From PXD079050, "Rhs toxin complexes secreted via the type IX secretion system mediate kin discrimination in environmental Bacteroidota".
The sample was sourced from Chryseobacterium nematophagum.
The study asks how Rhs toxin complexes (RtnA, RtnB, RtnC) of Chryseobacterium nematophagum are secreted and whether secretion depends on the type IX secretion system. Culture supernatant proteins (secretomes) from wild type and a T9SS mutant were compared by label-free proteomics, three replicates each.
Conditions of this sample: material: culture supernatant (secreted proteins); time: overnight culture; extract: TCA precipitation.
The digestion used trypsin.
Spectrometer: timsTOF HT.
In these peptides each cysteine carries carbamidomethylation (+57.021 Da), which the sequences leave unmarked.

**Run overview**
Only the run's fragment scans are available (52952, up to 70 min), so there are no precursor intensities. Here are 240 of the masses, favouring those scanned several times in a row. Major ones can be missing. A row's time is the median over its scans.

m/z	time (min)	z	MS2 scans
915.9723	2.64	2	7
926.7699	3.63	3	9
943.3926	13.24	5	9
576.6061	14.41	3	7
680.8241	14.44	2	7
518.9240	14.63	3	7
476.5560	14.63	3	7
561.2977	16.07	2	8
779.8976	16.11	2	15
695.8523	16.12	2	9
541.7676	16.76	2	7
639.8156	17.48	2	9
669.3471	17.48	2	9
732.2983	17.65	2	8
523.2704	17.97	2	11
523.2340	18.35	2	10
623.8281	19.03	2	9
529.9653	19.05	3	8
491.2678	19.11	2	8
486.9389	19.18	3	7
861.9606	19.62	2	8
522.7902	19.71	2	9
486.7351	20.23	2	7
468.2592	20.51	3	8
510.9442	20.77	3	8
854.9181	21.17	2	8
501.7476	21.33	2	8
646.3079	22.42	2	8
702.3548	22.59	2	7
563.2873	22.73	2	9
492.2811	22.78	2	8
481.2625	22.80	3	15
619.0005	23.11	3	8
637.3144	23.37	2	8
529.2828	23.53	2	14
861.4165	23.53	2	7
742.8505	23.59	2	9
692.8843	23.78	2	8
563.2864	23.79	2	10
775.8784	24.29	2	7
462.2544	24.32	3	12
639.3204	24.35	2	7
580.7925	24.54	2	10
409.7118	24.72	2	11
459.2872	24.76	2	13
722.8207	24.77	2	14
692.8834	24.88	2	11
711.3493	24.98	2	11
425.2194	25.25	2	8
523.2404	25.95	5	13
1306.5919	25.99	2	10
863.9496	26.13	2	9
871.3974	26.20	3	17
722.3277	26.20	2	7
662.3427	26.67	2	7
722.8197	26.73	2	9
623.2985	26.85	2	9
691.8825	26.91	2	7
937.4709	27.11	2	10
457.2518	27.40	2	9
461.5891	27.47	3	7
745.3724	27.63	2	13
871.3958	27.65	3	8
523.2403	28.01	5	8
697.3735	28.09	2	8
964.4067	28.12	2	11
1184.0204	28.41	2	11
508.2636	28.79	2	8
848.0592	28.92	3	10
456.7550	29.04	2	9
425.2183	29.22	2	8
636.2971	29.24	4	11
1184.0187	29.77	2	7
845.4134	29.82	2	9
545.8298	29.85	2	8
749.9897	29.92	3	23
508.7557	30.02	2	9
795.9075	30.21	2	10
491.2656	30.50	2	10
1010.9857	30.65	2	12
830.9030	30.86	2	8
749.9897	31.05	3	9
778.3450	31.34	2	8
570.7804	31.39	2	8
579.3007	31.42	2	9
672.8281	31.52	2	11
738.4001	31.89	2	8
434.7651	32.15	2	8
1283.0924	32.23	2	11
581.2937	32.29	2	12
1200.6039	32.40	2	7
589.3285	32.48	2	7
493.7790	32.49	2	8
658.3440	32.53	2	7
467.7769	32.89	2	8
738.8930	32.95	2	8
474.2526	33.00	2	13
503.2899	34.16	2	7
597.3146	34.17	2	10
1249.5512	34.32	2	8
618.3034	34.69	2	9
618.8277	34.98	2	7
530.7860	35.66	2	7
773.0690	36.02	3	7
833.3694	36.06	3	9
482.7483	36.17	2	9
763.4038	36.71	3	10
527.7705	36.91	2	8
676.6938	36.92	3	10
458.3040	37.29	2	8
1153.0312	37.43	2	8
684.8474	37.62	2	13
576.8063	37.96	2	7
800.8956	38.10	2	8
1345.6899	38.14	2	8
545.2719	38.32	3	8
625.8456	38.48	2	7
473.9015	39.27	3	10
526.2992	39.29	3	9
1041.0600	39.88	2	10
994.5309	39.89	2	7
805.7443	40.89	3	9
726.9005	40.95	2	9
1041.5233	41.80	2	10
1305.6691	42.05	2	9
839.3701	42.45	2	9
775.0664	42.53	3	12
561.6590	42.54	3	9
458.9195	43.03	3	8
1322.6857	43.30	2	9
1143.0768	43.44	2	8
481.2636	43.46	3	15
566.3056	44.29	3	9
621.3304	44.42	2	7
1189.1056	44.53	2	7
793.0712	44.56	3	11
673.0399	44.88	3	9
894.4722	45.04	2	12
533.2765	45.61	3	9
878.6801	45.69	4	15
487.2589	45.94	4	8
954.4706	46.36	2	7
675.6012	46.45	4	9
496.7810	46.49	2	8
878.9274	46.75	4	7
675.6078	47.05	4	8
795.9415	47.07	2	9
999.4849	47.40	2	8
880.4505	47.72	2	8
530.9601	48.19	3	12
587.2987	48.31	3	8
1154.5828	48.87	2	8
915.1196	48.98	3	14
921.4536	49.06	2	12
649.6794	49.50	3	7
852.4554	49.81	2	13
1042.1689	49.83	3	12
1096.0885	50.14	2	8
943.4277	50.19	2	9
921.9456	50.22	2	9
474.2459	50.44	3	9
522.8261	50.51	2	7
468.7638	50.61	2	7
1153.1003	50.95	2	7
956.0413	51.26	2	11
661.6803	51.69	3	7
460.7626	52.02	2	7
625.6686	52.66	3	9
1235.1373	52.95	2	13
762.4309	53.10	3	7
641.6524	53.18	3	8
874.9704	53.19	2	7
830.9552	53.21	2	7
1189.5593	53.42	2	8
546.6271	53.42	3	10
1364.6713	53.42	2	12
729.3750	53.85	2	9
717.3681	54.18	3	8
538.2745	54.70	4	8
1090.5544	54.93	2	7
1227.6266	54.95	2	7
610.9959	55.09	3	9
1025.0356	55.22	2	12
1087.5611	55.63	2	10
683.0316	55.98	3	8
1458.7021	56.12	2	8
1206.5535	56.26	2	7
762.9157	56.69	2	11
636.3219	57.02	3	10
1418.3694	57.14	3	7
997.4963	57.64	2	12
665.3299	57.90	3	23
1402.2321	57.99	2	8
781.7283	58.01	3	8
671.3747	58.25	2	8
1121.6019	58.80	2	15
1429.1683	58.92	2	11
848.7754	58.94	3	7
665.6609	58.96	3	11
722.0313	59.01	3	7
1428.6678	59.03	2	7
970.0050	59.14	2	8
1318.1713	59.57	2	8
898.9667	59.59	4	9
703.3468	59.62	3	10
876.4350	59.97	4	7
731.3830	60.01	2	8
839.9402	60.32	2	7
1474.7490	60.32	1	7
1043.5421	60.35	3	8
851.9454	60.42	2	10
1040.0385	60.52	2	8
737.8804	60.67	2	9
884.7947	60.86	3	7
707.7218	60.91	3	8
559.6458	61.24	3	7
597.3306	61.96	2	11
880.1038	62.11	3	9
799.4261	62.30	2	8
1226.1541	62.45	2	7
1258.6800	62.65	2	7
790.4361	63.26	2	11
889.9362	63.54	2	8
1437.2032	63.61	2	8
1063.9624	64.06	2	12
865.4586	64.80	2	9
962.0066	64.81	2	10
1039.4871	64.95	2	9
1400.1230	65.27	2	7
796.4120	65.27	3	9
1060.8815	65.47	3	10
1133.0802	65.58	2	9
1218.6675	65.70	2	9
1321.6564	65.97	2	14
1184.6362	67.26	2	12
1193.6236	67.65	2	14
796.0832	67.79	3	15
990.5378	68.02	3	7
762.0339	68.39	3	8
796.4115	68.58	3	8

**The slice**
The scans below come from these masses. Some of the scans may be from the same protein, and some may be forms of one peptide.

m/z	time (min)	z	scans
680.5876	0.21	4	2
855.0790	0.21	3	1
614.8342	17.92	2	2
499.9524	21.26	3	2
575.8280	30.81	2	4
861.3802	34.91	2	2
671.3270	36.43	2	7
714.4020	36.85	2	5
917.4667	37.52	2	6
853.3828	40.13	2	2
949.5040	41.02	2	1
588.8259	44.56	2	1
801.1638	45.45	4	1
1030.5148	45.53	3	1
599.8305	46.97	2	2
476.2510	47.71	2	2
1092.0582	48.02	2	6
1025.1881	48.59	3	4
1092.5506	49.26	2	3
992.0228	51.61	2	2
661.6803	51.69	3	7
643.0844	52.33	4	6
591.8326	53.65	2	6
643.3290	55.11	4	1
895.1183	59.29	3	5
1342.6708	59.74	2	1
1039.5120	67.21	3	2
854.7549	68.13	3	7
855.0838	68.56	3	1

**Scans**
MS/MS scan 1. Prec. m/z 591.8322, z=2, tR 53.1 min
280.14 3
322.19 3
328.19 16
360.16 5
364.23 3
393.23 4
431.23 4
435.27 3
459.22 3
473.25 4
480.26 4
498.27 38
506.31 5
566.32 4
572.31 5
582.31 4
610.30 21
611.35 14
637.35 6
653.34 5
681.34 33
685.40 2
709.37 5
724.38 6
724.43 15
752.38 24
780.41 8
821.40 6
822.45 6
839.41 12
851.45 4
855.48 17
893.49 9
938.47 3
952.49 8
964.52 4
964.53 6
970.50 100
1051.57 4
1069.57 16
Best candidate: LVDMLIHAASL
Conf.: 0.99
Runners-up: nothing close
Explained peaks:
y5	498.27
y6	611.35
y7	724.43
y8	855.48
y9	970.50
y10	1069.57
b3	328.19
b4	459.22
b5	572.31
b6	685.40
b7	822.45
b8	893.49
b9	964.53
b10	1051.57
y5-H2O	480.26
y9-H2O	952.49
internal HAA	280.14
internal IHA	322.19
internal DML	360.16
internal LIH	364.23
internal IHAA	393.23
internal LIHA	435.27
internal DMLI	473.25

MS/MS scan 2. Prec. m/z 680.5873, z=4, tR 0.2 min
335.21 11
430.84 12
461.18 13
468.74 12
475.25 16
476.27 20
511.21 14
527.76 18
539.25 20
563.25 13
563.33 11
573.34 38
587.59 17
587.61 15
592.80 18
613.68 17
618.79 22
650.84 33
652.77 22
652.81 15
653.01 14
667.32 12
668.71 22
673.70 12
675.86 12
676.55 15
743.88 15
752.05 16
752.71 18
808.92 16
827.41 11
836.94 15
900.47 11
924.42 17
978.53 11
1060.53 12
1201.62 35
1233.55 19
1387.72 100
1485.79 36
Best candidate: YDSVHGIFQGEVSVEGNDLVVN(deam)GKR
Conf.: 0.40
Runners-up: another sequence or form [0.60]
Explained peaks:
y11	1201.62
y12 2+	650.84
y13	1387.72
y16 2+	836.94
b11	1233.55
y11-NH3 2+	592.80

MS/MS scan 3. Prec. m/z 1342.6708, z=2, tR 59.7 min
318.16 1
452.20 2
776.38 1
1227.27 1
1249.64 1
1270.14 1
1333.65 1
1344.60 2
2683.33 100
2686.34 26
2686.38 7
Best candidate: WNEIGADYIVESTGLFLDKEN(deam)AAK
Conf.: 0.35
Runners-up: WNEIGADYIVESTGLFLDKENAAK at M+1 [0.15]; another sequence or form [0.50]
Explained peaks, assuming the first:
y7	776.38
y23 2+	1249.64
parent-H2O 2+	1333.65

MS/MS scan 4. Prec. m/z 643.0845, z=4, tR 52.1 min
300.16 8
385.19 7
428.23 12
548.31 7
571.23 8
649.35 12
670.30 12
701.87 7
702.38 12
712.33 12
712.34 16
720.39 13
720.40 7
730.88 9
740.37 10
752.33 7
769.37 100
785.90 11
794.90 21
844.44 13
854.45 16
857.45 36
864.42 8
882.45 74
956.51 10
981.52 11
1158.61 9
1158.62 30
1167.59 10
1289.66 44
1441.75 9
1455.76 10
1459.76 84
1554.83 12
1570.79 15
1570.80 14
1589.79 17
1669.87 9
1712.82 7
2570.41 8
Best candidate: VVHDNFGIVEGLMTTVHATTATQK
Conf.: 0.99
Runners-up: nothing close
Explained peaks:
y5	548.31
y6	649.35
y7	720.39
y8	857.45
y9	956.51
y11	1158.61
y12	1289.66
y13 2+	701.87
y14	1459.76
y15 2+	794.90
y16 2+	844.44
b6	712.34
b7	769.37
b7 2+	385.19
b8	882.45
b9	981.52
b11	1167.59
y7-H2O	702.38
y14-H2O	1441.75
y15-H2O	1570.79
y15-H2O 2+	785.90
y16-H2O	1669.87
b7-NH3	752.33
a8	854.45
internal EGL	300.16

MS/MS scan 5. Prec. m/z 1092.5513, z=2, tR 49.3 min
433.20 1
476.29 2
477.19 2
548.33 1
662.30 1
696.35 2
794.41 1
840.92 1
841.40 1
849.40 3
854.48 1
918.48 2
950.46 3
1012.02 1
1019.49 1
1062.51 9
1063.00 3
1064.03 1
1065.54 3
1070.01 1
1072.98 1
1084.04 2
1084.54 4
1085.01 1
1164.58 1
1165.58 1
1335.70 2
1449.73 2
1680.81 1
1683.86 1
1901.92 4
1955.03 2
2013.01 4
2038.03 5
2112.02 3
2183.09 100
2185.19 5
Best candidate: GILGYTEDAVVSQDFIGDKR at M+1
Conf.: 0.50
Runners-up: another sequence or form [0.50]
Explained peaks:
y9	1065.54
y10	1164.58
y13	1449.73
y17 2+	950.46
y18	2013.01
b8	849.40
b10	1019.49
parent	2183.09
y10 13C	1165.58

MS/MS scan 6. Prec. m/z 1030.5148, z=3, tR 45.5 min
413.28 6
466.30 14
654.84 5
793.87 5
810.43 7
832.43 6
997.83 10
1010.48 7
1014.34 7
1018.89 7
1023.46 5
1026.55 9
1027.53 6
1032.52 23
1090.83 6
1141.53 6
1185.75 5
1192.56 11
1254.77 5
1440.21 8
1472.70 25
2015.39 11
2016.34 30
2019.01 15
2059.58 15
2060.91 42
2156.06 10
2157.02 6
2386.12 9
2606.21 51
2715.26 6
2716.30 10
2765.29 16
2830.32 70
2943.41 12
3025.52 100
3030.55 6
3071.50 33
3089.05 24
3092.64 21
Best candidate: VILSAPSKDDTPM(ox)FVMGVNHTELTDDIK
Conf.: 0.85
Runners-up: another sequence or form [0.15]
Explained peaks:
y13	1472.70
y23	2606.21
b4	413.28
b10	1026.55
b19	2019.01
b20	2156.06
b22	2386.12
b25	2715.26
b26	2830.32
b27	2943.41
b5-H2O	466.30

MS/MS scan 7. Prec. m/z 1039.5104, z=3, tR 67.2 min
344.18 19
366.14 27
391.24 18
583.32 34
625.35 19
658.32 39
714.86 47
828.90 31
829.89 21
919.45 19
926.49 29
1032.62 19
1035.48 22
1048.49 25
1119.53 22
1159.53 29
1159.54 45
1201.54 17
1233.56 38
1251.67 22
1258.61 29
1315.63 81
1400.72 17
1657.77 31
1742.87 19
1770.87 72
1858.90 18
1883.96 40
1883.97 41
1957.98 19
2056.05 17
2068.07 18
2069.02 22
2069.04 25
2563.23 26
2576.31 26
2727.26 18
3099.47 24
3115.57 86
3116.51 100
Best candidate: AMTERDNIEVVGINDLINAEYMAYMLK
Conf.: 0.99
Runners-up: nothing close
Explained peaks:
y3	391.24
y5	625.35
y7	919.45
y8	1048.49
y9	1119.53
y10	1233.56
y16	1858.90
y17	1957.98
b10	1159.54
b11	1258.61
b12	1315.63
b12 2+	658.32
b13 2+	714.86
b15	1657.77
b16	1770.87
b17	1883.96
b19	2069.04
b23	2563.23
a16	1742.87
parent	3116.51

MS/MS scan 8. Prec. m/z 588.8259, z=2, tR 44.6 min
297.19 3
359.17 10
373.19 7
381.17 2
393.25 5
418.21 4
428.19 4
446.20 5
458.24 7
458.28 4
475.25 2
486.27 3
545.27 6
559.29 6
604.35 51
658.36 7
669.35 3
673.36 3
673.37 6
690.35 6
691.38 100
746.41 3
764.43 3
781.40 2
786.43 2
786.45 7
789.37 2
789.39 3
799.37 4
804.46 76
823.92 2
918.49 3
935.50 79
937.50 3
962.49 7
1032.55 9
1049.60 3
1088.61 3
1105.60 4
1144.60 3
Best candidate: AGIMLSPNFVK
Conf.: 0.99
Runners-up: nothing close
Explained peaks:
y3	393.25
y5	604.35
y6	691.38
y7	804.46
y8	935.50
y10	1105.60
b4	373.19
b5	486.27
y6-H2O	673.37
y7-H2O	786.45
y8-NH3	918.49
a5	458.28
internal PNF	359.17
internal SPNF	446.20

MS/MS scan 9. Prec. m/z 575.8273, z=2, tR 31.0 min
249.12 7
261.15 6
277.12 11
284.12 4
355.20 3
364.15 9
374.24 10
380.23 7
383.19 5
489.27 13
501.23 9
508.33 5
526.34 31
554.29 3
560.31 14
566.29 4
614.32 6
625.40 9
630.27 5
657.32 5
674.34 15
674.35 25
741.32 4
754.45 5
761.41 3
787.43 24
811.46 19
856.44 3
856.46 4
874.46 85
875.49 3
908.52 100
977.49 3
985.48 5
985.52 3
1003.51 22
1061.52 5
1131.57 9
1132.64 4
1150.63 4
Best candidate: unidentified

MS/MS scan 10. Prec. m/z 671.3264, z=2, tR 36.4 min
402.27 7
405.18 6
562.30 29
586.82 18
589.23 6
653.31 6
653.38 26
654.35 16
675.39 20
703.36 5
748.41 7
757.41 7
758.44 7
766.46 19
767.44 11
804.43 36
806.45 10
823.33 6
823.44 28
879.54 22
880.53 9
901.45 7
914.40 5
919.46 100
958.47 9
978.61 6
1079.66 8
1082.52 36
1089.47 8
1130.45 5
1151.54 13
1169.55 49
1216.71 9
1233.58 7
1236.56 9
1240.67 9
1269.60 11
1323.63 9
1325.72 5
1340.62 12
Best candidate: ATSYDEICAAIK
Conf.: 0.99
Runners-up: nothing close
Explained peaks:
y4	402.27
y5	562.30
y6	675.39
y7	804.43
y8	919.46
y9	1082.52
y10	1169.55
y8-H2O	901.45
y10-H2O	1151.54
b4-H2O	405.18

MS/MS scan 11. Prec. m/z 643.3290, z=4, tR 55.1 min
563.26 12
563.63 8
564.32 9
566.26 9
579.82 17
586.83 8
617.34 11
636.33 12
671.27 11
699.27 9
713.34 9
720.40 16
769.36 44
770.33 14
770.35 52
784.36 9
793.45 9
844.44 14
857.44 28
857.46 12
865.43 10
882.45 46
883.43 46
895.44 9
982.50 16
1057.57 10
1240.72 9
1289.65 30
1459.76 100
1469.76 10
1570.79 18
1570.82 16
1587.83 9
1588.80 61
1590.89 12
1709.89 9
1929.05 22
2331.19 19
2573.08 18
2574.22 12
Against scan 4, the neutral mass is about 0.98 Da heavier. Shared peaks include that scan's y7, y8, y12, y14 and y16 2+. Shifted by that mass: that scan's b7 to 770.35, b8 to 883.43, b9 to 982.50.
Best candidate: VVHDN(deam)FGIVEGLMTTVHATTATQK
Conf.: 0.85
Runners-up: another sequence or form [0.15]
Explained peaks:
y7	720.40
y8	857.44
y10	1057.57
y11 2+	579.82
y12	1289.65
y14	1459.76
y15	1588.80
y16 2+	844.44
b5	566.26
b7	770.35
b8	883.43
b9	982.50
y12-H2O 2+	636.33
y15-H2O	1570.79
b8-H2O	865.43

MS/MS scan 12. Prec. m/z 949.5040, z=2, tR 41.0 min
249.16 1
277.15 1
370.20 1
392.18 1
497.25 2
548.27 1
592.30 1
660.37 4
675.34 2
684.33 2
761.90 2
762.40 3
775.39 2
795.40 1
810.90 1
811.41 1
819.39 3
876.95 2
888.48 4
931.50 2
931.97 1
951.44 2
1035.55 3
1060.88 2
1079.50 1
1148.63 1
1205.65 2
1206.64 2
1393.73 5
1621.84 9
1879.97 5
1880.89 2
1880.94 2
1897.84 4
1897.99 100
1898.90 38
Best candidate: YIVESTGLFLDKENAAK
Conf.: 0.99
Runners-up: nothing close
Explained peaks:
y6	660.37
y7	775.39
y8	888.48
y9	1035.55
y10	1148.63
y11	1205.65
y13	1393.73
y14 2+	761.90
y15	1621.84
y15 2+	811.41
b2	277.15
b5	592.30
b6-H2O	675.34
a2	249.16
parent	1897.99

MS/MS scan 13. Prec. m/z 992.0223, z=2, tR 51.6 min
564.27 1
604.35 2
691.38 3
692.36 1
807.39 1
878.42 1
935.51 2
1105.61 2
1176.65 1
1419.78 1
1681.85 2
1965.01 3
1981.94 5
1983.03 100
Relative to scan 8, this peptide measures about 806.39 Da heavier. Recurring here: that scan's y5, y6, y8 and y10.
Best candidate: TSIFDKDAGIMLSPNFVK
Conf.: 0.90
Runners-up: nothing close
Explained peaks:
y5	604.35
y6	691.38
y8	935.51
y10	1105.61
y11	1176.65
y13	1419.78
y15	1681.85
b5	564.27
b6	692.36
b7	807.39
b8	878.42
parent	1983.03

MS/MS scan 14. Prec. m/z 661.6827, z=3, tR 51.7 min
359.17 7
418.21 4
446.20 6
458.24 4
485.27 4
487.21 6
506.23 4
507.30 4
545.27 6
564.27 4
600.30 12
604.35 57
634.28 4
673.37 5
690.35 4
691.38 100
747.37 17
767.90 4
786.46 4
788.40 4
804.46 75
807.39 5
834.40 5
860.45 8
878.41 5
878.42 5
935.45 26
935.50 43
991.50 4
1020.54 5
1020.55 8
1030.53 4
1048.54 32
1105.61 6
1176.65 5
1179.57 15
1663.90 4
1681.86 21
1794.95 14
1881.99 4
The same neutral mass as scan 13, in a different charge state and at about the same time. Shared peaks include that scan's b7, b8, y5, y6, y8, y10, y11 and y15.
Best candidate: TSIFDKDAGIMLSPNFVK
Conf.: 0.99
Runners-up: nothing close
Explained peaks:
y4	507.30
y5	604.35
y6	691.38
y7	804.46
y8	935.50
y10	1105.61
y11	1176.65
y14 2+	767.90
y15	1681.86
y16	1794.95
y17	1881.99
b5	564.27
b7	807.39
b8	878.42
b9	935.45
b10	1048.54
b11	1179.57
b13 2+	690.35
y6-H2O	673.37
y7-H2O	786.46
b10-H2O	1030.53
a10	1020.54
internal PNF	359.17
internal SPNF	446.20
internal PNFV	458.24
internal FDKD	506.23

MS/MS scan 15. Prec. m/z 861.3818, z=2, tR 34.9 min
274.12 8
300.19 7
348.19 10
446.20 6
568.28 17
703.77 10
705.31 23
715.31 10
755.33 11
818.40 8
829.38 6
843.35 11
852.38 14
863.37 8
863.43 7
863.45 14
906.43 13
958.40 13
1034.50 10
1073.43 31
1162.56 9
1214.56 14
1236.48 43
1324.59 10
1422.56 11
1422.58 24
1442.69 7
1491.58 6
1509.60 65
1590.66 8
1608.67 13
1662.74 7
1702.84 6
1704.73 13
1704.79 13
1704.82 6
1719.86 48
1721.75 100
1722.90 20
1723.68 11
Best candidate: LVSWYDNEM(ox)GYSNK
Conf.: 0.99
Runners-up: nothing close
Explained peaks:
y3	348.19
y5	568.28
y6	715.31
y8	958.40
y9	1073.43
y10	1236.48
y11	1422.56
y12	1509.60
y13	1608.67
b3	300.19
y12-H2O	1491.58
y13-H2O	1590.66
parent-CH4SO 2+	829.38
parent-H2O 2+	852.38
parent	1721.75

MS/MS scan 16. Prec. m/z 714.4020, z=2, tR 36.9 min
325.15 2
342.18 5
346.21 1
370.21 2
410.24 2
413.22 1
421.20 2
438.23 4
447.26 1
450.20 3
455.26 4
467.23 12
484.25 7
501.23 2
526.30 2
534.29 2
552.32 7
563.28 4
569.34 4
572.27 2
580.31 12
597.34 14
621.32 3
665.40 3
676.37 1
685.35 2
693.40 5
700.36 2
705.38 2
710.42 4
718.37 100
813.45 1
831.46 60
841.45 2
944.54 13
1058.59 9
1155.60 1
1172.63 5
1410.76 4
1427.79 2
Best candidate: AALNNIIPSSTGAAK
Conf.: 0.99
Runners-up: nothing close
Explained peaks:
y4	346.21
y5	447.26
y6	534.29
y7	621.32
y8	718.37
y9	831.46
y10	944.54
y11	1058.59
y12	1172.63
b4	370.21
b5	484.25
b6	597.34
b7	710.42
y8-H2O	700.36
y9-H2O	813.45
y12-NH3	1155.60
b5-NH3	467.23
b6-NH3	580.31
b7-NH3	693.40
a6	569.34
parent	1427.79
internal LNN	342.18
internal ALNN	413.22
internal LNNI	455.26
internal PSSTGA	501.23

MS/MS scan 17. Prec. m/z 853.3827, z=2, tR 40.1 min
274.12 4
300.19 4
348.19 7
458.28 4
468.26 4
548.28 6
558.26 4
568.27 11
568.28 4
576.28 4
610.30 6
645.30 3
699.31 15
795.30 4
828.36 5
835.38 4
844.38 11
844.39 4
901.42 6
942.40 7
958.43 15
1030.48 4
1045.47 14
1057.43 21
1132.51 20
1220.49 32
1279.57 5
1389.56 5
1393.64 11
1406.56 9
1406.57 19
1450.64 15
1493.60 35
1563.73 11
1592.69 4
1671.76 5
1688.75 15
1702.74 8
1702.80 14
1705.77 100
Relative to scan 15, this peptide measures about 16.00 Da lighter. Recurring here: that scan's b3, y3 and y5. Moved by the same mass: that scan's y6 to 699.31, y8 to 942.40, y9 to 1057.43, y10 to 1220.49, y11 to 1406.57.
Best candidate: LVSWYDNEMGYSNK
Conf.: 0.99
Runners-up: nothing close
Explained peaks:
y3	348.19
y5	568.27
y6	699.31
y7	828.36
y8	942.40
y9	1057.43
y10	1220.49
y11	1406.57
y12	1493.60
y13	1592.69
b3	300.19
y11-NH3	1389.56
b4-H2O	468.26
parent-H2O 2+	844.38
parent	1705.77

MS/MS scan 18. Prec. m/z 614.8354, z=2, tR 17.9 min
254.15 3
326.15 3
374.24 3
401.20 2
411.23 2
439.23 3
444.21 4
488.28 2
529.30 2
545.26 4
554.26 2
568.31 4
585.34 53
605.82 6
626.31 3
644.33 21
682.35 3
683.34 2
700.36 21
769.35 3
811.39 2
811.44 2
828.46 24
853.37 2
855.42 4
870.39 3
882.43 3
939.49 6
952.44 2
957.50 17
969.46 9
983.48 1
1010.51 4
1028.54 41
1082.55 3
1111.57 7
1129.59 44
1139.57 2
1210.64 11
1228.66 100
Best candidate: VTAEKDPNNLK
Conf.: 0.99
Runners-up: nothing close
Explained peaks:
y3	374.24
y4	488.28
y5	585.34
y6	700.36
y7	828.46
y8	957.50
y9	1028.54
y10	1129.59
b4	401.20
b5	529.30
b6	644.33
b8	855.42
b9	969.46
b10	1082.55
y5-NH3	568.31
y6-H2O	682.35
y6-NH3	683.34
y7-NH3	811.44
y8-H2O	939.49
y10-H2O	1111.57
b3-H2O	254.15
b6-H2O	626.31
b9-NH3	952.44
parent-H2O 2+	605.82
parent	1228.66
internal PNN	326.15
internal PNNL	439.23
internal AEKD	444.21

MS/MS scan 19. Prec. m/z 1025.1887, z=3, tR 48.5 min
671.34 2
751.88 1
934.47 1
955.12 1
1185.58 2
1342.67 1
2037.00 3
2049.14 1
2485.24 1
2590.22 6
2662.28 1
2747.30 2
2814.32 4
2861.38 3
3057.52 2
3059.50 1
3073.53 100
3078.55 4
Best candidate: VILSAPSKDDTPMFVMGVNHTELTDDIK
Conf.: 0.90
Runners-up: nothing close
Explained peaks:
y8	934.47
y10	1185.58
y12 2+	671.34
y23	2590.22
y26	2861.38
b14 2+	751.88
b26	2814.32
parent	3073.53

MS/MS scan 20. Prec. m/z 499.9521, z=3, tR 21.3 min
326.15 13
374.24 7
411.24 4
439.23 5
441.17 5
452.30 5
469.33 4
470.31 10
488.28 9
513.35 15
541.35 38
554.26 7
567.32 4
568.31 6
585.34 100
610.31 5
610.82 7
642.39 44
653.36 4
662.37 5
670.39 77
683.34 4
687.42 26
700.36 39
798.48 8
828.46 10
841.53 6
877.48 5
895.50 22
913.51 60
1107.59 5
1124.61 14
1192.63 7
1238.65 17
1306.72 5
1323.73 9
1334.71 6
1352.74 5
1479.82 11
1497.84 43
Against scan 18, this peptide measures about 269.18 Da heavier. The peaks in common include that scan's y3, y4, y5, y6 and y7. Moved by the same mass: that scan's b4 to 670.39 (b6 here), b5 to 798.48 (b7 here), b6 to 913.51 (b8 here), b8 to 1124.61 (b10 here), b9 to 1238.65 (b11 here).
Best candidate: IRVTAEKDPNNLK
Conf.: 0.99
Runners-up: nothing close
Explained peaks:
y3	374.24
y4	488.28
y5	585.34
y6	700.36
y7	828.46
b4	470.31
b5	541.35
b6	670.39
b7	798.48
b8	913.51
b10	1124.61
b11	1238.65
y5-NH3	568.31
y6-NH3	683.34
b4-H2O	452.30
b6-NH3	653.36
b8-H2O	895.50
b10-NH3	1107.59
b11-H2O 2+	610.82
b12-NH3	1334.71
a5	513.35
a6	642.39
parent	1497.84
internal PNN	326.15
internal PNNL	439.23
internal DPNN	441.17

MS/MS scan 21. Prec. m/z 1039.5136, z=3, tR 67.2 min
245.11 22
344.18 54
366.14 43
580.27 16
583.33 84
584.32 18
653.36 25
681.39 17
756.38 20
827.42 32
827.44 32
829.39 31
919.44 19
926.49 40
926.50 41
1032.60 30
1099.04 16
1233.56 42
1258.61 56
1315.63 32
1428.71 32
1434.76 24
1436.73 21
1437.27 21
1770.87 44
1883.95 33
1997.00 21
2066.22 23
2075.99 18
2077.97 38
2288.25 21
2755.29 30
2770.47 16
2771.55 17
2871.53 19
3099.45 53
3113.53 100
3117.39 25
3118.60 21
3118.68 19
Same precursor as scan 7 and at about the same time. Shared peaks include that scan's b11, b12, b16, b17, y7 and y10.
Best candidate: AMTERDNIEVVGINDLINAEYMAYMLK
Conf.: 0.90
Runners-up: nothing close
Explained peaks:
y6	756.38
y7	919.44
y10	1233.56
b10 2+	580.27
b11	1258.61
b12	1315.63
b13	1428.71
b15 2+	829.39
b16	1770.87
b17	1883.95

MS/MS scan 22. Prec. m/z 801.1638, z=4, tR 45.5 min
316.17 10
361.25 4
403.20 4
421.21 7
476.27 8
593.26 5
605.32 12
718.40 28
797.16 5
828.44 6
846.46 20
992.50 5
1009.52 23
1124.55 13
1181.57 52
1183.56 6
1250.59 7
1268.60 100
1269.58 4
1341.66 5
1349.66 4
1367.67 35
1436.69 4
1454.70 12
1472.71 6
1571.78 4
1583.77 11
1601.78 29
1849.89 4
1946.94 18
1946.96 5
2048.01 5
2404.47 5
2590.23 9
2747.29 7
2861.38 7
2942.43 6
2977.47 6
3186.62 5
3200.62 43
Relative to scan 19, this peptide measures about 128.08 Da heavier. Recurring here: that scan's y23 and y26. Shifted by that mass: that scan's b26 to 2942.43 (b27 here).
Best candidate: KVILSAPSKDDTPMFVMGVNHTELTDDIK
Conf.: 0.90
Runners-up: nothing close
Explained peaks:
y12	1341.66
y13	1472.71
y14	1571.78
y16	1849.89
y17	1946.94
y23	2590.23
y26	2861.38
b27	2942.43
y13-H2O	1454.70

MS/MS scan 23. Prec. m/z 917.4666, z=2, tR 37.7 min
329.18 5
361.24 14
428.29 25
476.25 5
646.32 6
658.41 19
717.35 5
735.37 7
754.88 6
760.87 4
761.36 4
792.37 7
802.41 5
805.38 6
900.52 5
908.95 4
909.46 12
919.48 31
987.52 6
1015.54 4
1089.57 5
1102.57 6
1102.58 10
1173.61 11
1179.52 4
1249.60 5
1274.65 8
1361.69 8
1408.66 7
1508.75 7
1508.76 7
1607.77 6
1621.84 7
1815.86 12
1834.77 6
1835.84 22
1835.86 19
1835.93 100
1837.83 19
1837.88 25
Best candidate: ILSNASCTTNCLAPLAK
Conf.: 0.90
Runners-up: nothing close
Explained peaks:
y4	428.29
y9	987.52
y14 2+	760.87
y15	1607.77
parent-NH3 2+	908.95

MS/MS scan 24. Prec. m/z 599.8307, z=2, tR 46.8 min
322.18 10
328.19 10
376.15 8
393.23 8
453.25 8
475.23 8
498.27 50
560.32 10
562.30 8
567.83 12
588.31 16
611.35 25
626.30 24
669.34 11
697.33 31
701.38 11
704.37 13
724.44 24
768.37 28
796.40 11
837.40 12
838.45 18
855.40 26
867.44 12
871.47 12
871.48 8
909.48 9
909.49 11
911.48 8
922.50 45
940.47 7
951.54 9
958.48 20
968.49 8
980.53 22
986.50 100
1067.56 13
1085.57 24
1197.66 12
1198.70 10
Compared with scan 1, the neutral mass is about 16.00 Da heavier. Recurring here: scan 1's b3, y5, y6 and y7. Shifted by that mass: that scan's b4 to 475.23, b5 to 588.31, b6 to 701.38, b7 to 838.45, b8 to 909.49.
Best candidate: LVDM(ox)LIHAASL
Conf.: 0.99
Runners-up: nothing close
Explained peaks:
y5	498.27
y6	611.35
y7	724.44
y8	871.47
y9	986.50
y10	1085.57
b3	328.19
b4	475.23
b5	588.31
b6	701.38
b7	838.45
b8	909.49
b9	980.53
b10	1067.56
y9-CH4SO	922.50
y9-H2O	968.49
parent-CH4SO 2+	567.83
internal IHA	322.18
internal DM(ox)L	376.15
internal IHAA	393.23

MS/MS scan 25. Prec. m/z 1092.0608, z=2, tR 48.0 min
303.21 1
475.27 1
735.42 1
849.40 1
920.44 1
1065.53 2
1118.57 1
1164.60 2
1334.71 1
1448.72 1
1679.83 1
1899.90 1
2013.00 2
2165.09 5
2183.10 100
Best candidate: GILGYTEDAVVSQDFIGDKR
Conf.: 0.90
Runners-up: nothing close
Explained peaks:
y2	303.21
y4	475.27
y6	735.42
y9	1065.53
y10	1164.60
y12	1334.71
y15	1679.83
y17	1899.90
y18	2013.00
b8	849.40
b9	920.44
b11	1118.57
parent	2183.10

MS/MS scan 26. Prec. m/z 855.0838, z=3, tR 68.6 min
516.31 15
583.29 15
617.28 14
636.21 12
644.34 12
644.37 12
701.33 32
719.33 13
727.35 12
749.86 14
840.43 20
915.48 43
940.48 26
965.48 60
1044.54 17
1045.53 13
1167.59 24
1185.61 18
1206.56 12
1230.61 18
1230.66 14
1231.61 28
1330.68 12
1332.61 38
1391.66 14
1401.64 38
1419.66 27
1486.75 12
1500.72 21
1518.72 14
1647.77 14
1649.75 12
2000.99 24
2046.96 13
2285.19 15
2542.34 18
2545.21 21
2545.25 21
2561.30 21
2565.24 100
Best candidate: no reliable match

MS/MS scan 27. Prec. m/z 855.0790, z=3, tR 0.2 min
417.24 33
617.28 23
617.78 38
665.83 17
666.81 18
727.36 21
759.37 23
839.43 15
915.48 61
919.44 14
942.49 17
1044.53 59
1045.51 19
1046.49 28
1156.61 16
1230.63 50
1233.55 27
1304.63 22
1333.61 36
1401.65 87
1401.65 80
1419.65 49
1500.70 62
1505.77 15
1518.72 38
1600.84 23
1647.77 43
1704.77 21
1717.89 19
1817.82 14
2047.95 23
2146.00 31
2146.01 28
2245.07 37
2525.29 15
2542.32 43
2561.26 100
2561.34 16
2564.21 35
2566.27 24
Best candidate: YDSVHGIFQGEVSVEGNDLVVNGK at M+1
Conf.: 0.85
Runners-up: another sequence or form [0.15]
Explained peaks:
y4	417.24
y9	915.48
y10	1044.53
y12	1230.63
b8	919.44
b11	1233.55
b11 2+	617.28
b12 2+	666.81
b13	1419.65
b14	1518.72
b15	1647.77
b16	1704.77
b20	2146.01
b21	2245.07
b13-H2O	1401.65
b14-H2O	1500.70
b11 2+ 13C	617.78

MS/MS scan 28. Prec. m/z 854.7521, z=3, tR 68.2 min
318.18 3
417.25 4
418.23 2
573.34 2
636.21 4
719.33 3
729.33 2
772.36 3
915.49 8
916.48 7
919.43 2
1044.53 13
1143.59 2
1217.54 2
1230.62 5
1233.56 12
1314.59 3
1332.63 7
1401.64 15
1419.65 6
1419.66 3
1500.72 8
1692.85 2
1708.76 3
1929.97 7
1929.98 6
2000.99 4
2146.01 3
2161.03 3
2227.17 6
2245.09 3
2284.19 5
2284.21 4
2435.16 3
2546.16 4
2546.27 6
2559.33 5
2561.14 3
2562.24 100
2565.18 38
Best candidate: YDSVHGIFQGEVSVEGNDLVVNGK
Conf.: 0.90
Runners-up: nothing close
Explained peaks:
y3	318.18
y4	417.25
y9	915.49
y10	1044.53
y11	1143.59
y12	1230.62
y22	2284.19
b7	772.36
b8	919.43
b11	1233.56
b12	1332.63
b13	1419.65
b20	2146.01
b21	2245.09
b12-H2O	1314.59
b13-H2O	1401.64
b14-H2O	1500.72
parent	2562.24

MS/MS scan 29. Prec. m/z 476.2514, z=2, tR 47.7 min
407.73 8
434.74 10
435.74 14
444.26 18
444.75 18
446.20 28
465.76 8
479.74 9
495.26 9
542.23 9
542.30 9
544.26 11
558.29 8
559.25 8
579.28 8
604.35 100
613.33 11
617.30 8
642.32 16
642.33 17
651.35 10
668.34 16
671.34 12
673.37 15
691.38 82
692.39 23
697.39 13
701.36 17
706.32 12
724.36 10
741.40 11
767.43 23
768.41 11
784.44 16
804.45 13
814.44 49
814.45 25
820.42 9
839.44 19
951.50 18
Against scan 8, this peptide measures about 225.15 Da lighter. The peaks in common include that scan's y5, y6 and y7.
Best candidate: M(ox)LSPNFVK
Conf.: 0.99
Runners-up: nothing close
Explained peaks:
y5	604.35
y6	691.38
y7	804.45
b5	559.25
b6	706.32
y6-H2O	673.37
b5-NH3	542.23
internal SPNF	446.20

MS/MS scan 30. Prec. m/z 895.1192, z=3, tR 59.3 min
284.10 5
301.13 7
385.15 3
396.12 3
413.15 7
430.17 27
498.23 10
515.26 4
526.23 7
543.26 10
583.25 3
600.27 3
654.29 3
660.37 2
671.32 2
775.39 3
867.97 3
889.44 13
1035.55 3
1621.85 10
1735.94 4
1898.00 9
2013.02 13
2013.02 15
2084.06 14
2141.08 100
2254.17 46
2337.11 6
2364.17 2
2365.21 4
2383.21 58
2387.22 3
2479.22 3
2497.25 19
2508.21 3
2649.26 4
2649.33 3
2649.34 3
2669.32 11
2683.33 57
Relative to scan 12, the neutral mass is about 785.34 Da heavier. Recurring here: that scan's y6, y7, y9 and y15.
Best candidate: WNEIGADYIVESTGLFLDKENAAK
Conf.: 0.99
Runners-up: nothing close
Explained peaks:
y6	660.37
y7	775.39
y9	1035.55
y15	1621.85
y16 2+	867.97
y17	1898.00
y18	2013.02
y19	2084.06
y20	2141.08
y21	2254.17
y22	2383.21
y23	2497.25
b2	301.13
b3	430.17
b4	543.26
b5	600.27
b6	671.32
y22-H2O	2365.21
y23-H2O	2479.22
b2-NH3	284.10
b3-NH3	413.15
b4-NH3	526.23
b5-NH3	583.25
b6-NH3	654.29
parent-NH3 3+	889.44
parent	2683.33

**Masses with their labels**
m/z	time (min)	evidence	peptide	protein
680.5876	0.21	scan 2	YDSVHGIFQGEVSVEGNDLVVN(deam)GKR (only a guess)	gap, if the peptide is right
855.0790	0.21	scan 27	YDSVHGIFQGEVSVEGNDLVVNGK at M+1	gap
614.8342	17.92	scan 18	VTAEKDPNNLK	gap
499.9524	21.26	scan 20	IRVTAEKDPNNLK	gap
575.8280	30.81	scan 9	not assigned	-
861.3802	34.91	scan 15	LVSWYDNEM(ox)GYSNK	gap
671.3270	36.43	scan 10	ATSYDEICAAIK	gap
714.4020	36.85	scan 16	AALNNIIPSSTGAAK	gap
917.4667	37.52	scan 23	ILSNASCTTNCLAPLAK	gap
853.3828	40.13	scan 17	LVSWYDNEMGYSNK	gap
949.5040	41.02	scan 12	YIVESTGLFLDKENAAK	gap
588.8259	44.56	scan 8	AGIMLSPNFVK	gap
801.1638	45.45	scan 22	KVILSAPSKDDTPMFVMGVNHTELTDDIK	gap
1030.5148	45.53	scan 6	VILSAPSKDDTPM(ox)FVMGVNHTELTDDIK	gap
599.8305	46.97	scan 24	LVDM(ox)LIHAASL	gap
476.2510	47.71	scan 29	M(ox)LSPNFVK	gap
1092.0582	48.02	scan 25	GILGYTEDAVVSQDFIGDKR	gap
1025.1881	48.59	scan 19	VILSAPSKDDTPMFVMGVNHTELTDDIK	gap
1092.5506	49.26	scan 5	GILGYTEDAVVSQDFIGDKR at M+1 (uncertain)	gap, if the peptide is right
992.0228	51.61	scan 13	TSIFDKDAGIMLSPNFVK	gap
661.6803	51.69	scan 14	TSIFDKDAGIMLSPNFVK	gap
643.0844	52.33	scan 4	VVHDNFGIVEGLMTTVHATTATQK	gap
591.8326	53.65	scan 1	LVDMLIHAASL	gap
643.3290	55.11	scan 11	VVHDN(deam)FGIVEGLMTTVHATTATQK	gap
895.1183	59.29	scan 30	WNEIGADYIVESTGLFLDKENAAK	gap
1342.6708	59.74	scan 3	WNEIGADYIVESTGLFLDKEN(deam)AAK (only a guess)	gap, if the peptide is right
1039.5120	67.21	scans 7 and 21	AMTERDNIEVVGINDLINAEYMAYMLK	gap
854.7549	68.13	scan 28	YDSVHGIFQGEVSVEGNDLVVNGK	gap
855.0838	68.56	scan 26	not assigned	-

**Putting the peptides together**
- Scans 1, 4, 6, 7, 8, 10, 11, 12, 13, 14, 15, 16, 17, 18, 19, 20, 21, 22, 23, 24, 25, 27, 28, 29 and 30: 18 peptides of Glyceraldehyde-3-phosphate dehydrogenase (gap, A0A3M7L5I1). These scans cover residues 21-71, 73-109, 117-186, 201-215, 252-263 and 272-334 of its 334 residues. Scans 2, 3 and 5 may belong here too.